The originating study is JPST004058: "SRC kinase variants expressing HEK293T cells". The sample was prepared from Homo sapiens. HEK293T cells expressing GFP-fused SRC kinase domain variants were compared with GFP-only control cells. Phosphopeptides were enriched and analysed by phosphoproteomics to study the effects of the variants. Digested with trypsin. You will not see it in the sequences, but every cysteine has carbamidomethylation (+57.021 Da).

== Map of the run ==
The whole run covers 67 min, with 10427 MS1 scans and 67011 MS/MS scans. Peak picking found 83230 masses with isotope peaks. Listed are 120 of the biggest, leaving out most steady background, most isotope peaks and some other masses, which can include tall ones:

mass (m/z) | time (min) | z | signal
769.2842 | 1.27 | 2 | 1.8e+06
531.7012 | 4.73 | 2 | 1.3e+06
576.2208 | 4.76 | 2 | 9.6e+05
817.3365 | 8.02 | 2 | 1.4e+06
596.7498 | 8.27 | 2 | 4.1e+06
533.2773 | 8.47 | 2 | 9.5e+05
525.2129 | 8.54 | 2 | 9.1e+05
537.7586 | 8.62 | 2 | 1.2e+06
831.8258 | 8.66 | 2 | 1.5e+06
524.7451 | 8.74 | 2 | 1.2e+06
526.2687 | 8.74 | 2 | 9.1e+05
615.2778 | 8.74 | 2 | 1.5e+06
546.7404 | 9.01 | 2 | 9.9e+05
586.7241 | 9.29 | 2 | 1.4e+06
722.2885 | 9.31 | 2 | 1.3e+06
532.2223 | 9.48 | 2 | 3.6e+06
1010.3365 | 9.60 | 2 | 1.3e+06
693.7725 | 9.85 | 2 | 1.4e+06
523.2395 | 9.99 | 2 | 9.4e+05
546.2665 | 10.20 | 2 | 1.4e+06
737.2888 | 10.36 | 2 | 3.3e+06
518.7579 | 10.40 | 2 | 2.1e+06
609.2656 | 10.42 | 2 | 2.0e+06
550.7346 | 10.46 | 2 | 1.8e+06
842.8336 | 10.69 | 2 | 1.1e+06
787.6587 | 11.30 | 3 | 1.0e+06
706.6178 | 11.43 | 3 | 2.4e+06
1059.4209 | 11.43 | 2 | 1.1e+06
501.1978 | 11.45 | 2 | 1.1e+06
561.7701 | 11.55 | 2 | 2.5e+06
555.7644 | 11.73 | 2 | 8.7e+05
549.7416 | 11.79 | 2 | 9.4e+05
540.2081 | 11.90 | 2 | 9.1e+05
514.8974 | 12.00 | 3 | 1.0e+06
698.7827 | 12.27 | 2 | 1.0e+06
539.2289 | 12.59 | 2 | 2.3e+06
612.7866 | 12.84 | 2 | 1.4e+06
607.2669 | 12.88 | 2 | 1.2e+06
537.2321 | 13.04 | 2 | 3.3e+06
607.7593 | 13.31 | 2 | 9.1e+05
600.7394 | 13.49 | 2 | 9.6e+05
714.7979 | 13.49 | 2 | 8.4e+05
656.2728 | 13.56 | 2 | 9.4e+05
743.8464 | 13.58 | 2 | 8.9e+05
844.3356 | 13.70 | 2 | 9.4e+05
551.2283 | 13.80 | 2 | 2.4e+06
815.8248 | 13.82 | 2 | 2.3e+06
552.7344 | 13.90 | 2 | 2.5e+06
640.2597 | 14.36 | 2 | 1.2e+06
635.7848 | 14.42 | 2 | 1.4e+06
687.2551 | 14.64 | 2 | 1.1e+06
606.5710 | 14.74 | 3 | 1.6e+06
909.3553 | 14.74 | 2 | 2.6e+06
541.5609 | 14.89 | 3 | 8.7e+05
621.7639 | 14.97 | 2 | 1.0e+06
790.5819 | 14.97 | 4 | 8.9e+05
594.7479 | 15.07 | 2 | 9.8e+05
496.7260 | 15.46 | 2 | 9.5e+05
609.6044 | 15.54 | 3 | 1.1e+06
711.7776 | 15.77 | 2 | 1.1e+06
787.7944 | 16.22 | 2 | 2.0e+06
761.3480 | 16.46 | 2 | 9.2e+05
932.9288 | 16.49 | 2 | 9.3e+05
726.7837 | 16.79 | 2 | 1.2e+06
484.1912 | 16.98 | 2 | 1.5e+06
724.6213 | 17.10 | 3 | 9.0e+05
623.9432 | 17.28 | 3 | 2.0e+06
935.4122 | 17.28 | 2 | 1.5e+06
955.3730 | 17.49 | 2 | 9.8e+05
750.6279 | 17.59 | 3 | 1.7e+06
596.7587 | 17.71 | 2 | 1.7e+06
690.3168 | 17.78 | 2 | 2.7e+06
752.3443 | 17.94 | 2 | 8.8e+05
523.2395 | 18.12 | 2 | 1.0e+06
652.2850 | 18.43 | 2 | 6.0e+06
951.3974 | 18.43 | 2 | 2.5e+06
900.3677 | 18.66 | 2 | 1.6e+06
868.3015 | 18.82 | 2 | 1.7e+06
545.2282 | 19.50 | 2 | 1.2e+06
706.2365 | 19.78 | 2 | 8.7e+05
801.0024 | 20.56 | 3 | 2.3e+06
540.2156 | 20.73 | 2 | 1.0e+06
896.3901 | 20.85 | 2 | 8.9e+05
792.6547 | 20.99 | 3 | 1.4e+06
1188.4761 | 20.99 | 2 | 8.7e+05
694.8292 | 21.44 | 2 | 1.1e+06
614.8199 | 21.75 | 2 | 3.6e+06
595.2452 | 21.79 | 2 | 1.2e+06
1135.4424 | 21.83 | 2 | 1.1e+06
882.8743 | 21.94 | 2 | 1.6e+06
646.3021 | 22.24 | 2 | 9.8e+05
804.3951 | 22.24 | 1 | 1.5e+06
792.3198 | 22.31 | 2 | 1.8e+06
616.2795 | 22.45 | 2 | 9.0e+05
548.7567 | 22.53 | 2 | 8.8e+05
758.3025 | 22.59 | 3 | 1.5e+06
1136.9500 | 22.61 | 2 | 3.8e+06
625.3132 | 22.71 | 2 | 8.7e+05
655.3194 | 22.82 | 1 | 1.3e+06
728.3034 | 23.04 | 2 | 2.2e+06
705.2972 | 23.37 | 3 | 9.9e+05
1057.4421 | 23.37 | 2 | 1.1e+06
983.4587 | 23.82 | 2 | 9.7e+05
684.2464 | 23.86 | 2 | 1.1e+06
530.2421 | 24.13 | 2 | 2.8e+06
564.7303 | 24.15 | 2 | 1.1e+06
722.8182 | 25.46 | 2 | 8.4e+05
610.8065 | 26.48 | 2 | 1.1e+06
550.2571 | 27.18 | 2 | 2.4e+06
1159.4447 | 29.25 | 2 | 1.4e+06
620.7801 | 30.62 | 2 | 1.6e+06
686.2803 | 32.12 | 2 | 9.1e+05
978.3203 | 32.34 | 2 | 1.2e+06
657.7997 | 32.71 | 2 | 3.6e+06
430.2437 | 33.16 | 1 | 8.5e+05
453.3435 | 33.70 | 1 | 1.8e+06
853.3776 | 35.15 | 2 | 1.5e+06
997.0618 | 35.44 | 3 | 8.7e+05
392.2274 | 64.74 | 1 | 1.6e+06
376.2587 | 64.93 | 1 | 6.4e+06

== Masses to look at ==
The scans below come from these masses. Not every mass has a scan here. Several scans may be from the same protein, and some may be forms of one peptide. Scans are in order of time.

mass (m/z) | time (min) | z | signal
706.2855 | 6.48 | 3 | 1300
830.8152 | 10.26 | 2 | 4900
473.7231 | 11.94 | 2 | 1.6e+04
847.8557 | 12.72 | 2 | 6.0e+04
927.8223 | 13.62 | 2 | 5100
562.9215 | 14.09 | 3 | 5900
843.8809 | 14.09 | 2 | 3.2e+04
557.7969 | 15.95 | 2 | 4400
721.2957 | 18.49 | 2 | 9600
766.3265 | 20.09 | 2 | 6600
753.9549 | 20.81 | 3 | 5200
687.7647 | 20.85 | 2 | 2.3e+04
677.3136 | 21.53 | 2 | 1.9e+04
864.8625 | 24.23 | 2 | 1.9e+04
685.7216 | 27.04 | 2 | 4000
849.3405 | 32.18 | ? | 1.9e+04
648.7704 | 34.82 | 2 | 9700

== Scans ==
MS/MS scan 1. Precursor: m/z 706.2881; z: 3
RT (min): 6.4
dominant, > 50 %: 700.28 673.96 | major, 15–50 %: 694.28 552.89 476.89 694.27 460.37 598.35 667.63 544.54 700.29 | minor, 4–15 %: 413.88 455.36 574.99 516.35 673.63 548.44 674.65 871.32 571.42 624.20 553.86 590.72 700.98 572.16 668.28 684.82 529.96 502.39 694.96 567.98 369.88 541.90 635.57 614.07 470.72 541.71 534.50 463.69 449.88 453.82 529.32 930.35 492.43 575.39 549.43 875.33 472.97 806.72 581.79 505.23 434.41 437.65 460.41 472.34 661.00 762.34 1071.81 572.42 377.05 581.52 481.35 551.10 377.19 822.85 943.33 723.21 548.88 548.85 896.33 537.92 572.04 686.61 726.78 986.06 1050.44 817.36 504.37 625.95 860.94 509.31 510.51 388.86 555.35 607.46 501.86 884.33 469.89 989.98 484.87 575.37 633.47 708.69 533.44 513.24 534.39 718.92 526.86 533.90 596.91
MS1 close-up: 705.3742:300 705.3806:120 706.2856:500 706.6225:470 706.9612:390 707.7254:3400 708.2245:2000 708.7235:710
Leading candidate: EKEGS[Phospho]RGEEDTGQEEGGSR
ID confidence: likely
Also possible: EKEGSRGEEDT[Phospho]GQEEGGSR [unlikely]
Protein: E3 ubiquitin-protein ligase HUWE1 (HUWE1, Q7Z6Z7)
Explained peaks (top candidate): y5 (505.23); y7 +QE (762.34); y17²⁺ (930.35); b9²⁺ (541.71); b15²⁺ (871.32); prec-H2O³⁺ (700.28)

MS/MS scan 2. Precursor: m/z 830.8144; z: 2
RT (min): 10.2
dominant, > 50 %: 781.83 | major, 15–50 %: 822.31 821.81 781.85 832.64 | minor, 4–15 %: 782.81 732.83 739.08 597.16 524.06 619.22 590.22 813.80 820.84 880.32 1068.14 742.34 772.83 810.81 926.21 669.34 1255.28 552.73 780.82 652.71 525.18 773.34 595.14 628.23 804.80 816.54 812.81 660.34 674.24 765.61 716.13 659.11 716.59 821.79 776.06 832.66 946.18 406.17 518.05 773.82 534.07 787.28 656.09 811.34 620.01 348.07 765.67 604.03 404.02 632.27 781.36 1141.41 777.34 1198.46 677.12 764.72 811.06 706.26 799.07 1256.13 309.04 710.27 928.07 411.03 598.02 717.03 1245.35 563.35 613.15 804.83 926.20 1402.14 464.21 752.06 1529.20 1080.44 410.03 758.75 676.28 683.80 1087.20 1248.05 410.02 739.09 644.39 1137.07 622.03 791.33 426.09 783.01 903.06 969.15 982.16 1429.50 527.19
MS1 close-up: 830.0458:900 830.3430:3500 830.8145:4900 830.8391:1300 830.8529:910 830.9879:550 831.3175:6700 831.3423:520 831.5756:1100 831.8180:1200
Leading candidate: QGGYGGSSSSSSY[Phospho]GSGR
ID confidence: likely
Also possible: QGGYGGSSSSSSYGS[Phospho]GR [unlikely]
Protein: Heterogeneous nuclear ribonucleoprotein A1 (HNRNPA1, P09651) (or a close relative), if the peptide is right
Explained peaks (top candidate): y5 (619.22); y6 +S (706.26); y8 +SS (880.32); y11 +SSS (1141.41); y12 +G (1198.46); y13²⁺ +G (628.23); b4 (406.17); b15 (1429.50); b7-NH3 (590.22); b8-H2O (676.28); prec-H3PO4²⁺ (781.83); prec-H2O²⁺ (821.81); prec-NH3²⁺ (822.31)

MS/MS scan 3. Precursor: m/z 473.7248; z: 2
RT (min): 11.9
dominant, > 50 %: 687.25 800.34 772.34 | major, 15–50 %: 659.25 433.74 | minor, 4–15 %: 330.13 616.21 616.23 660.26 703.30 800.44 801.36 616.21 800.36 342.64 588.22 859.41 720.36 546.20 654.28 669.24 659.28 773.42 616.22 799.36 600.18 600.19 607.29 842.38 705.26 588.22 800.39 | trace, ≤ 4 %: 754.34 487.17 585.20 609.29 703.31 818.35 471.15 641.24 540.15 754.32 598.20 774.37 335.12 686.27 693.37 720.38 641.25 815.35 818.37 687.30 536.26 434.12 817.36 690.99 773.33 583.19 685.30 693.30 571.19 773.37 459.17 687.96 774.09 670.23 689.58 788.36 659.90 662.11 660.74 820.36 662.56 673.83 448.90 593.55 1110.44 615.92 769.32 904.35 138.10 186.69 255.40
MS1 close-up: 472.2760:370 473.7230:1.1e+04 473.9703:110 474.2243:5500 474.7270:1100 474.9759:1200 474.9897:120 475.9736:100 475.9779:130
Leading candidate: SRY[Phospho]EALK
ID confidence: confident
Protein: HAUS augmin-like complex subunit 6 (HAUS6, Q7Z4H7)
Explained peaks: y5 (703.31); y6 +R (859.41); b3 +SRY[Phospho] (487.17); b4 +E (616.21); b5 +A (687.25); b6 +L (800.34); y5-H2O (685.30); y6-NH3 (842.38); b4-H2O (598.20); b5-H2O (669.24); b5-NH3 (670.23); b5-H2O²⁺ (335.12); a4 (588.22); a6 (772.34)

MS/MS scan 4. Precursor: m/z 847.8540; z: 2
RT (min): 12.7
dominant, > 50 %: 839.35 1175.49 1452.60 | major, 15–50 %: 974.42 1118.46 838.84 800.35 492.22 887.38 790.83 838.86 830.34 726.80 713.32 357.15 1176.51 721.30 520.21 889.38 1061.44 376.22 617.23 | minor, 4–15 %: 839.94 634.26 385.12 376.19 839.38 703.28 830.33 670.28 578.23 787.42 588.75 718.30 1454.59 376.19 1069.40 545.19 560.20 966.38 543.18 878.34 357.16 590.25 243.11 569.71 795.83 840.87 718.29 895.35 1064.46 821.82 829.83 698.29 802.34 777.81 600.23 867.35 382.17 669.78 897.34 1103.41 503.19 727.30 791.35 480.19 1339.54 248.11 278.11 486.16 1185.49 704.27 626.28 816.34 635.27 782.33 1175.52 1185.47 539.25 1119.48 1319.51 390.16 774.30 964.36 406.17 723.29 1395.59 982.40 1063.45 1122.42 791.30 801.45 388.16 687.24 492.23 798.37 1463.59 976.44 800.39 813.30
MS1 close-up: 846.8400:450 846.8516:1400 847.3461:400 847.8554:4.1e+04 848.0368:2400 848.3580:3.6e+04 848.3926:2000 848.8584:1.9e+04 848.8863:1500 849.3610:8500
Leading candidate: NQGGYGGSSSSSSYGSGR
ID confidence: confident
Protein: Heterogeneous nuclear ribonucleoprotein A1 (HNRNPA1, P09651) (or a close relative)
Explained peaks: y4 (376.19); y5 +Y (539.25); y6 +S (626.28); y7 +S (713.32); y8 +S (800.35); y9 +S (887.38); y10 +S (974.42); y11 +S (1061.44); y12 +G (1118.46); y13 +G (1175.49); y14²⁺ +Y (669.78); y15 +G (1395.59); y15²⁺ (698.29); y16 +G (1452.60); y16²⁺ (726.80); y17²⁺ +Q (790.83); b2 +NQ (243.11); b4 +GG (357.15); b5 +Y (520.21); b7 +GG (634.26); b8 +S (721.30); b10 +SS (895.35); b11 +S (982.40); b12 +S (1069.40); b14 +SY (1319.51); b16 +GS (1463.59); y8-H2O (782.33); y16-NH3²⁺ (718.29); b5-NH3 (503.19); b6-NH3 (560.20); b7-NH3 (617.23); b8-H2O (703.28); b8-NH3 (704.27); b9-NH3 (791.30); b10-NH3 (878.34); b11-H2O (964.36); a5 (492.22); prec-H2O²⁺ (838.84); prec-NH3²⁺ (839.35); int(QGGY) (406.17); y14²⁺ 13C (670.28)

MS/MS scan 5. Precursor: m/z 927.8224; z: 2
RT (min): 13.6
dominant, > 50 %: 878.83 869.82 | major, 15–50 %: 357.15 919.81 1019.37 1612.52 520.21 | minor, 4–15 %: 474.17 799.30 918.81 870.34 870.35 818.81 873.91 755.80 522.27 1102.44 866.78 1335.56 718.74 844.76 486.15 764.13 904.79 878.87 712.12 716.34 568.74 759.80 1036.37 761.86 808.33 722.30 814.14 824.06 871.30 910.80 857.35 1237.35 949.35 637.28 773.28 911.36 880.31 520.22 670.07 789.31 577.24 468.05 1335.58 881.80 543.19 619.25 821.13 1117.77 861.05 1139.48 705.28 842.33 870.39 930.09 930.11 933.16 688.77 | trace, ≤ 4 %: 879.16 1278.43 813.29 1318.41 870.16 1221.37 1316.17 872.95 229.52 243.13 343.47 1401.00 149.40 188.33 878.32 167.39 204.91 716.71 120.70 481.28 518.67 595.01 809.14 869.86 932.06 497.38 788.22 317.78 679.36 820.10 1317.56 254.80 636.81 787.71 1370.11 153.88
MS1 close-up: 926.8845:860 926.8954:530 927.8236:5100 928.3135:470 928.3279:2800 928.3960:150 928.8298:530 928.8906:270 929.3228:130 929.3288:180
Leading candidate: NQGGYGGSSS[Phospho]SSSYGS[Phospho]GR
ID confidence: unlikely
Also possible: NQGGYGGSSS[Phospho]SSSY[Phospho]GSGR [unlikely]; NQGGYGGSSSSSSY[Phospho]GS[Phospho]GR [unlikely]; NQGGYGGSSS[Phospho]SSS[Phospho]YGSGR [unlikely]
Protein: Heterogeneous nuclear ribonucleoprotein A1 (HNRNPA1, P09651) (or a close relative), if the peptide is right
Explained peaks (top candidate): y8 (880.31); y11 +SSS[Phospho] (1221.37); y16 (1612.52); b4 (357.15); b5 +Y (520.21); b6 +G (577.24); b9 +GSS (808.33); y9-H3PO4 (949.35); y10-H3PO4 (1036.37); y13-NH3 (1318.41); prec-H3PO4²⁺ (878.83); prec-H2O²⁺ (918.81)

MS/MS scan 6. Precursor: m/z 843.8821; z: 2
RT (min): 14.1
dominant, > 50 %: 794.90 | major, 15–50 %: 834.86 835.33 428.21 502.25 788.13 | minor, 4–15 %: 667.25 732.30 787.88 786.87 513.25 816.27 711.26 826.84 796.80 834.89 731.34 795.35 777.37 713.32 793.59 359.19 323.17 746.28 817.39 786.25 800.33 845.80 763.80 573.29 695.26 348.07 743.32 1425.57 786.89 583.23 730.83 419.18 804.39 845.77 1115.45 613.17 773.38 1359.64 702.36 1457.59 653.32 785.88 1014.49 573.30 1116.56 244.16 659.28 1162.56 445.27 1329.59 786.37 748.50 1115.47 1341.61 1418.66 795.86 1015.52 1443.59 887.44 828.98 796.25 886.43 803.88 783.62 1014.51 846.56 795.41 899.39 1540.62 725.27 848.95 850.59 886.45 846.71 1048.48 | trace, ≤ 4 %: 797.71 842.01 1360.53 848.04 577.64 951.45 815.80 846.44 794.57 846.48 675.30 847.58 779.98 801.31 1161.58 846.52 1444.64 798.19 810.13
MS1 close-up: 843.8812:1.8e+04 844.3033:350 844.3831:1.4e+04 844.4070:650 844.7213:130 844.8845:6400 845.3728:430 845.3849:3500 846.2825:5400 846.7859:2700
Leading candidate: KTES[Phospho]FQNAQAGSNPK
ID confidence: confident
Protein: A-kinase anchor protein 1, mitochondrial (AKAP1, Q92667)
Explained peaks: y2 +PK (244.16); y5 +GSN (502.25); y6 +A (573.30); y9 +NAQ (886.43); y10 +Q (1014.49); y11 +F (1161.58); y13 +ES[Phospho] (1457.59); b3 +KTE (359.19); b6 +S[Phospho]FQ (801.31); b13 (1443.59); b14 +P (1540.62); y13-H3PO4 (1359.64); y14-H3PO4²⁺ (730.83); b4-H3PO4 (428.21); b7-H3PO4 (817.39); b13-H2O (1425.57); prec-H3PO4²⁺ (794.90); prec-H2O²⁺ (834.86); y9 13C (887.44)

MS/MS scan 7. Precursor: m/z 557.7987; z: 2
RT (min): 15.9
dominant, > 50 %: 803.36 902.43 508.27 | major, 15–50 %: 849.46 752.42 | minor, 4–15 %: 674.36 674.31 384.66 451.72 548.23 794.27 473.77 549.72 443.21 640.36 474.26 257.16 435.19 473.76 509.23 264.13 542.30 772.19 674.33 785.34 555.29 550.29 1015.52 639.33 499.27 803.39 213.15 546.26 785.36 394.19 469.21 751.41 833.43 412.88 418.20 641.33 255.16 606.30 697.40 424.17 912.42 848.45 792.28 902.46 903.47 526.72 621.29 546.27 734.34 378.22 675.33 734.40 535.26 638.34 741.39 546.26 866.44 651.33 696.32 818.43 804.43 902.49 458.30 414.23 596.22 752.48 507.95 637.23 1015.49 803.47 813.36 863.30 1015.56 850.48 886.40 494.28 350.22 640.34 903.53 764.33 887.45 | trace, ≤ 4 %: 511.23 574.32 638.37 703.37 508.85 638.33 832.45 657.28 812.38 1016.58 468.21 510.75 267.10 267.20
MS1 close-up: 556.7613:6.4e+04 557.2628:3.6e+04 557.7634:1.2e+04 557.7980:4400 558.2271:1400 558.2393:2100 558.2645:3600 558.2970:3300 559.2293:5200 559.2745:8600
Leading candidate: VLVEQQQDR
ID confidence: confident
Protein: Protein DDI1 homolog 2 (DDI2, Q5TDH0)
Explained peaks: y3 +QDR (418.20); y4 +Q (546.26); y5 +Q (674.31); y6 +E (803.36); y7 +V (902.43); y7²⁺ (451.72); y8 +L (1015.52); b6 (697.40); y6-H2O (785.36); y7-NH3²⁺ (443.21); y8-H2O²⁺ (499.27)

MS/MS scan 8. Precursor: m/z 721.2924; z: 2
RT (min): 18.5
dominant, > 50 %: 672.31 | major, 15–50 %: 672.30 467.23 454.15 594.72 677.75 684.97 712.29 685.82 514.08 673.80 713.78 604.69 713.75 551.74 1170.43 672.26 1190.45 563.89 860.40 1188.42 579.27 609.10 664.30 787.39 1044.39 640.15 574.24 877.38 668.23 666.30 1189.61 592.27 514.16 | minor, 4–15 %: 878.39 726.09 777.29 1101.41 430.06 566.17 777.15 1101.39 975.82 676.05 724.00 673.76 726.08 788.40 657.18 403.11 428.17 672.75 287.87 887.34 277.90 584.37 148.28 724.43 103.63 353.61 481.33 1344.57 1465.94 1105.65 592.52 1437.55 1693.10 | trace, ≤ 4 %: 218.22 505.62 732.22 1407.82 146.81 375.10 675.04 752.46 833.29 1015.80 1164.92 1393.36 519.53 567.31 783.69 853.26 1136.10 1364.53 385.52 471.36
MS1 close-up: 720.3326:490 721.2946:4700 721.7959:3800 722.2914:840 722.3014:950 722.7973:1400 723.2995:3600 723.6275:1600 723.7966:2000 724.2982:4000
Leading candidate: GPVSGS[Phospho]PDSMNASR
ID confidence: probable
Protein: Inhibitor of nuclear factor kappa-B kinase subunit beta (IKBKB, O14920)
Explained peaks: y8 (877.38); y9 +S[Phospho] (1044.39); y10 +G (1101.41); y11 +S (1188.42); y11²⁺ (594.72); b8 (777.29); y11-H2O (1170.43); b6-H3PO4 (467.23); prec-H3PO4²⁺ (672.31); prec-H2O²⁺ (712.29)

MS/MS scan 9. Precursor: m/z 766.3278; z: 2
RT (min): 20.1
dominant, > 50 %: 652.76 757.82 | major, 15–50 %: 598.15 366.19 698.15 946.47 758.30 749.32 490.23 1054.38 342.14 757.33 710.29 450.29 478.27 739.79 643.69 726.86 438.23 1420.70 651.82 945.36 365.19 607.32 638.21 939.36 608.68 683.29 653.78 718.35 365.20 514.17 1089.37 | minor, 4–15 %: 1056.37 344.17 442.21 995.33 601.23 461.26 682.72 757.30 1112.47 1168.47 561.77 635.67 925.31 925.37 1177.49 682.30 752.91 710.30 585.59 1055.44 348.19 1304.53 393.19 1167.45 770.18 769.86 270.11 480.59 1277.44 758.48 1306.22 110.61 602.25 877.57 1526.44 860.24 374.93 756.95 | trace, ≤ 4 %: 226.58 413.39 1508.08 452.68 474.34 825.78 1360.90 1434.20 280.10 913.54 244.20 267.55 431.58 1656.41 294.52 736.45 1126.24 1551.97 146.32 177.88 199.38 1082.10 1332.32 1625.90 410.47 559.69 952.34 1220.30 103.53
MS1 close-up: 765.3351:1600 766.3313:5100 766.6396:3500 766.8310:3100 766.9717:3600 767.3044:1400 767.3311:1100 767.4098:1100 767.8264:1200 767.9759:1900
Leading candidate: INHLEY[Phospho]EDQYK
ID confidence: confident
Protein: Double-strand-break repair protein rad21 homolog (RAD21, O60216)
Explained peaks: y3 +QYK (438.23); y5 +ED (682.30); y6 +Y[Phospho] (925.31); y7 +E (1054.38); y8 +L (1167.45); y9 +H (1304.53); y9²⁺ (652.76); b3 +INH (365.19); b4 +L (478.27); b5 +E (607.32); b4-NH3 (461.26); prec-H2O²⁺ (757.33); prec-NH3²⁺ (757.82)

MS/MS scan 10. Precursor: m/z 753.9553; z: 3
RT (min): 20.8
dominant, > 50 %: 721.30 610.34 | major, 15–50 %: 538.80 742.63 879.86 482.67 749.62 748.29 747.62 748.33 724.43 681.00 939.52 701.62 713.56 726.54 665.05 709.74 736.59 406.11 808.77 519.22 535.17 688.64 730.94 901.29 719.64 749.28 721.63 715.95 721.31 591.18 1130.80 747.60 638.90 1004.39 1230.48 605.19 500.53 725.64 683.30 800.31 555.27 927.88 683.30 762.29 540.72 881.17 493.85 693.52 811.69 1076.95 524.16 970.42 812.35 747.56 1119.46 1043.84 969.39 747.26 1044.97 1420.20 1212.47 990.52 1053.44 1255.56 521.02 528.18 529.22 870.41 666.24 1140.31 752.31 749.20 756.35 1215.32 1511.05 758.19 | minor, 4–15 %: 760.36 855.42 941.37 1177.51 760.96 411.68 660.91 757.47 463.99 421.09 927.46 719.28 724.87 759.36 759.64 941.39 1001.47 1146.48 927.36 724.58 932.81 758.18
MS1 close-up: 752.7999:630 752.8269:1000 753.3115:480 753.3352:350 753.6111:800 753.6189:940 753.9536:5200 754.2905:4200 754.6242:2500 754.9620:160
Leading candidate: S[Phospho]HTPSFTSCSSSHS[Phospho]PPGPSR
ID confidence: unlikely
Also possible: SHT[Phospho]PSFTSCSSSHS[Phospho]PPGPSR [unlikely]; S[Phospho]HTPS[Phospho]FTSCSSSHSPPGPSR [unlikely]
Protein: RNA-binding protein 20 (RBM20, Q5T481), if the peptide is right
Explained peaks (top candidate): y6 (610.34); y14²⁺ (762.29); y17²⁺ +PSF (927.88); b3 +S[Phospho]HT (406.11); y18-H2O²⁺ (969.39); prec-H3PO4³⁺ (721.30); prec-NH3³⁺ (748.29)

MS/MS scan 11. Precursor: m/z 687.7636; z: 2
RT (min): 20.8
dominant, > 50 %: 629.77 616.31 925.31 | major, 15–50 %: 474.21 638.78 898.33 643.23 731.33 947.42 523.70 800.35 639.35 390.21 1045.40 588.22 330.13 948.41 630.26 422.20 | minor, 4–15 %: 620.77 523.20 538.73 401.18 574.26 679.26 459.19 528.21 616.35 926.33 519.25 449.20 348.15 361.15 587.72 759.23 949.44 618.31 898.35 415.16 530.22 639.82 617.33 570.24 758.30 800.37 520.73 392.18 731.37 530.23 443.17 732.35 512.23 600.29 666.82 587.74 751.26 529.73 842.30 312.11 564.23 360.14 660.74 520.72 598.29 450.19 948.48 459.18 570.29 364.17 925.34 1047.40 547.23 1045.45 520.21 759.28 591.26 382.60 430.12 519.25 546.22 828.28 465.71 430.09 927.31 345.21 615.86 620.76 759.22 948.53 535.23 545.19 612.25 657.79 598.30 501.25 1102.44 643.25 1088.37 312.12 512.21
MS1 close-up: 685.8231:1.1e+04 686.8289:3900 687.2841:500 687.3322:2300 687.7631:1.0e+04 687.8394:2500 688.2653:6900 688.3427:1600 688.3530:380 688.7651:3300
Leading candidate: EAEFS[Phospho]DPENTR
ID confidence: confident
Protein: RNA-binding protein 20 (RBM20, Q5T481)
Explained peaks: y3 +NTR (390.21); y4 +E (519.25); y5 +P (616.31); y6 +D (731.33); y7 +S[Phospho] (898.33); y8 +F (1045.40); y8²⁺ (523.20); y9²⁺ +E (587.72); b3 +EAE (330.13); b6 +FS[Phospho]D (759.23); y4-H2O (501.25); y5-H2O (598.29); y7-H3PO4 (800.35); y8-H3PO4 (947.42); y8-H3PO4²⁺ (474.21); y9-H3PO4²⁺ (538.73); y10-H3PO4²⁺ (574.26); b3-H2O (312.12); b4-H2O (459.19); b5-H3PO4 (546.22); b7-H3PO4 (758.30); b10-H3PO4 (1102.44); prec-H3PO4²⁺ (638.78); prec-NH3²⁺ (679.26)

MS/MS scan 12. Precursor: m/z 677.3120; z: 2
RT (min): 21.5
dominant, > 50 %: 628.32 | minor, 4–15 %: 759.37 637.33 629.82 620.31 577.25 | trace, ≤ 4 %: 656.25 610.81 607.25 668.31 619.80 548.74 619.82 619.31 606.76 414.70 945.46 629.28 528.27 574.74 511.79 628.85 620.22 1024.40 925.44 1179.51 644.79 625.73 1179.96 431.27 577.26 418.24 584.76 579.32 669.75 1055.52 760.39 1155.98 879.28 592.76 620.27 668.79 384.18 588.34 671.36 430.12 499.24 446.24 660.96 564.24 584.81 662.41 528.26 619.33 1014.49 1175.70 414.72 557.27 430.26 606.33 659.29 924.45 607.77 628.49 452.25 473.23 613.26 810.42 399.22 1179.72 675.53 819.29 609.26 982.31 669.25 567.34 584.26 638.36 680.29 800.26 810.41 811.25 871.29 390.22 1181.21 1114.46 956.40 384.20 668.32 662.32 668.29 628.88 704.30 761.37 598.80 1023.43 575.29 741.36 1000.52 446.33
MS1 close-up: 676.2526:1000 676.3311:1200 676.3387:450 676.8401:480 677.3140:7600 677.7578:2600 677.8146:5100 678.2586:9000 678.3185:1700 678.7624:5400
Leading candidate: SLGGIS[Phospho]PSEDRR
ID confidence: confident
Protein: Unconventional myosin-IXa (MYO9A, B2RTY4)
Explained peaks: y3 +DRR (446.24); y4 +E (575.29); y5 +S (662.32); y6 +P (759.37); y9²⁺ +GIS[Phospho] (548.74); y10²⁺ +G (577.25); b11 (1179.51); y4-H2O (557.27); y6-H2O (741.36); y7-H3PO4²⁺ (414.70); y10-H3PO4 (1055.52); y10-H3PO4²⁺ (528.26); y11-H3PO4²⁺ (584.81); prec-H3PO4²⁺ (628.32); prec-H2O²⁺ (668.31); prec-NH3²⁺ (668.79)

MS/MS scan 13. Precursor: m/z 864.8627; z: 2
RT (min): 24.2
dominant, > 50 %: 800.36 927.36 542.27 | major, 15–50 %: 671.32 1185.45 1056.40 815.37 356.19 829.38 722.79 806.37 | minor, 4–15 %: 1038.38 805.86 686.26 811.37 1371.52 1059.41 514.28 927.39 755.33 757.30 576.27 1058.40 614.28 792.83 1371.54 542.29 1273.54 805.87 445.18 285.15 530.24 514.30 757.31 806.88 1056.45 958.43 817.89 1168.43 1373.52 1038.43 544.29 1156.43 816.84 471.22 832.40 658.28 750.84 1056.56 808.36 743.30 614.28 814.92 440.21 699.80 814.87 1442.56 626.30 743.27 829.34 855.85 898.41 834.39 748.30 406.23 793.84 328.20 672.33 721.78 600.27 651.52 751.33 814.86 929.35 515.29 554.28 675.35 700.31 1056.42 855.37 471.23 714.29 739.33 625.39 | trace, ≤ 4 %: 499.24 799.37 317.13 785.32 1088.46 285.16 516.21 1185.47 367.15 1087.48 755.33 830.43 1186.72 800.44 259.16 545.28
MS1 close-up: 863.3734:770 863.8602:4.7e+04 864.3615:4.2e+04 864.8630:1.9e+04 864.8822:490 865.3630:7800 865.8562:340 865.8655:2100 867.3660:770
Leading candidate: GIYLDT[Phospho]ADEDFYAR
ID confidence: unlikely
Also possible: GIY[Phospho]LDTADEDFYAR [unlikely]
Protein: G protein-coupled receptor kinase 4 (GRK4, P32298), if the peptide is right
Explained peaks (top candidate): y5 (671.32); y6 +E (800.36); b6 (743.30); b8 +AD (929.35); b9 +E (1058.40); prec-H2O²⁺ (855.85)

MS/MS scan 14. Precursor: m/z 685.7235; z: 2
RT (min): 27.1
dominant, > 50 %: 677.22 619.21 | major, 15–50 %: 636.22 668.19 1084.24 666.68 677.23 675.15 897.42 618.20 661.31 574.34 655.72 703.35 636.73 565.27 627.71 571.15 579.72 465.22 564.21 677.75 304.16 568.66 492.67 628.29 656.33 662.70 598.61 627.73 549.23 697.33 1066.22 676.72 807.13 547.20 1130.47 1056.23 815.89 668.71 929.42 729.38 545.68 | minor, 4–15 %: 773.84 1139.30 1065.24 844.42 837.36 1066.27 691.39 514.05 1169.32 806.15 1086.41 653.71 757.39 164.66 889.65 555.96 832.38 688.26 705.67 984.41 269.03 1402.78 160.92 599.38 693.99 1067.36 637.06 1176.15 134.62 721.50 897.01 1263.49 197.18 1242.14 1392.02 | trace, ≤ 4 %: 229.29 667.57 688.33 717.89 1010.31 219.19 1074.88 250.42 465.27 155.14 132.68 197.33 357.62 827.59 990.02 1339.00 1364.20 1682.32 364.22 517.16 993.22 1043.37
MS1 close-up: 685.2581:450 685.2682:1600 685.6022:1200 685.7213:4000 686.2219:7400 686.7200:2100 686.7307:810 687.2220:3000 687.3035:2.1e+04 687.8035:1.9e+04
Leading candidate: no reliable match

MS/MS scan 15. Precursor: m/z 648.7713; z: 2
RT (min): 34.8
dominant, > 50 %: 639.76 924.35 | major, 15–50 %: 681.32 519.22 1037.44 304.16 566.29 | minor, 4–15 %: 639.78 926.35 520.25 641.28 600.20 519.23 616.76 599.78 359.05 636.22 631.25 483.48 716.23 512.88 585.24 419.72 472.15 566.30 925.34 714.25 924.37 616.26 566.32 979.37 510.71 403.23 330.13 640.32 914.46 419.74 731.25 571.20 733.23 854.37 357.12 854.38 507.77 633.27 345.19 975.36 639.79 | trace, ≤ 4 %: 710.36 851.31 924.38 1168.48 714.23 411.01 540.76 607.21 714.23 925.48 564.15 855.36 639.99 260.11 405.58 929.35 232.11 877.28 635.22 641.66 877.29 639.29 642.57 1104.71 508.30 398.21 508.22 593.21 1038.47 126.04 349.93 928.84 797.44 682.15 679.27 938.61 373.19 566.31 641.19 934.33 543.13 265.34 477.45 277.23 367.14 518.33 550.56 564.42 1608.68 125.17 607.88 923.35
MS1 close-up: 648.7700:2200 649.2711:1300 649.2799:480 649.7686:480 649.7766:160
Leading candidate: QMLY[Phospho]DYVER
ID confidence: confident
Protein: DNA polymerase delta subunit 3 (POLD3, Q15054)
Explained peaks: y2 +ER (304.16); y3 +V (403.23); y4 +Y (566.29); y5 +D (681.32); y6 +Y[Phospho] (924.35); y7 +L (1037.44); y7²⁺ (519.22); y8 +M (1168.48); b2 +QM (260.11); b3 +L (373.19); b5 +Y[Phospho]D (731.25); y7-NH3²⁺ (510.71); b5-NH3 (714.23); b6-NH3 (877.28); b7-H2O (975.36); a3 (345.19); prec-H3PO4²⁺ (599.78); prec-H2O²⁺ (639.76); int(LY[Phospho]D) (472.15)

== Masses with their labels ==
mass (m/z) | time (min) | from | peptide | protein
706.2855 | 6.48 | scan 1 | EKEGS[Phospho]RGEEDTGQEEGGSR (site uncertain) | HUWE1
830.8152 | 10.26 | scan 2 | QGGYGGSSSSSSY[Phospho]GSGR (uncertain) | HNRNPA1 (or a close relative), if the peptide is right
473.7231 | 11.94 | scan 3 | SRY[Phospho]EALK | HAUS6
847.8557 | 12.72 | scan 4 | NQGGYGGSSSSSSYGSGR | HNRNPA1 (or a close relative)
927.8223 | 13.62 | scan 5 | NQGGYGGSSS[Phospho]SSSYGS[Phospho]GR (only a guess) | HNRNPA1 (or a close relative), if the peptide is right
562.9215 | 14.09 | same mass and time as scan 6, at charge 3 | KTES[Phospho]FQNAQAGSNPK | AKAP1
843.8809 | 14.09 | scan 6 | KTES[Phospho]FQNAQAGSNPK | AKAP1
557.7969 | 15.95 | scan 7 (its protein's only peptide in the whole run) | VLVEQQQDR | DDI2 (rests on one peptide)
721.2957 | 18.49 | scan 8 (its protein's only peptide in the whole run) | GPVSGS[Phospho]PDSMNASR | IKBKB (rests on one peptide)
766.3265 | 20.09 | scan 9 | INHLEY[Phospho]EDQYK | RAD21
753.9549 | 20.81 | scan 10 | S[Phospho]HTPSFTSCSSSHS[Phospho]PPGPSR (only a guess) | RBM20, if the peptide is right
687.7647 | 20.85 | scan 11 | EAEFS[Phospho]DPENTR | RBM20
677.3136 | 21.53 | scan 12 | SLGGIS[Phospho]PSEDRR | MYO9A
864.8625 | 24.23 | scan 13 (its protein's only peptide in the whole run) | GIYLDT[Phospho]ADEDFYAR (only a guess) | GRK4, if the peptide is right (rests on one peptide)
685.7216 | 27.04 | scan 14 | unlabelled | -
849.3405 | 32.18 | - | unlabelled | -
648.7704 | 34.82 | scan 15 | QMLY[Phospho]DYVER | POLD3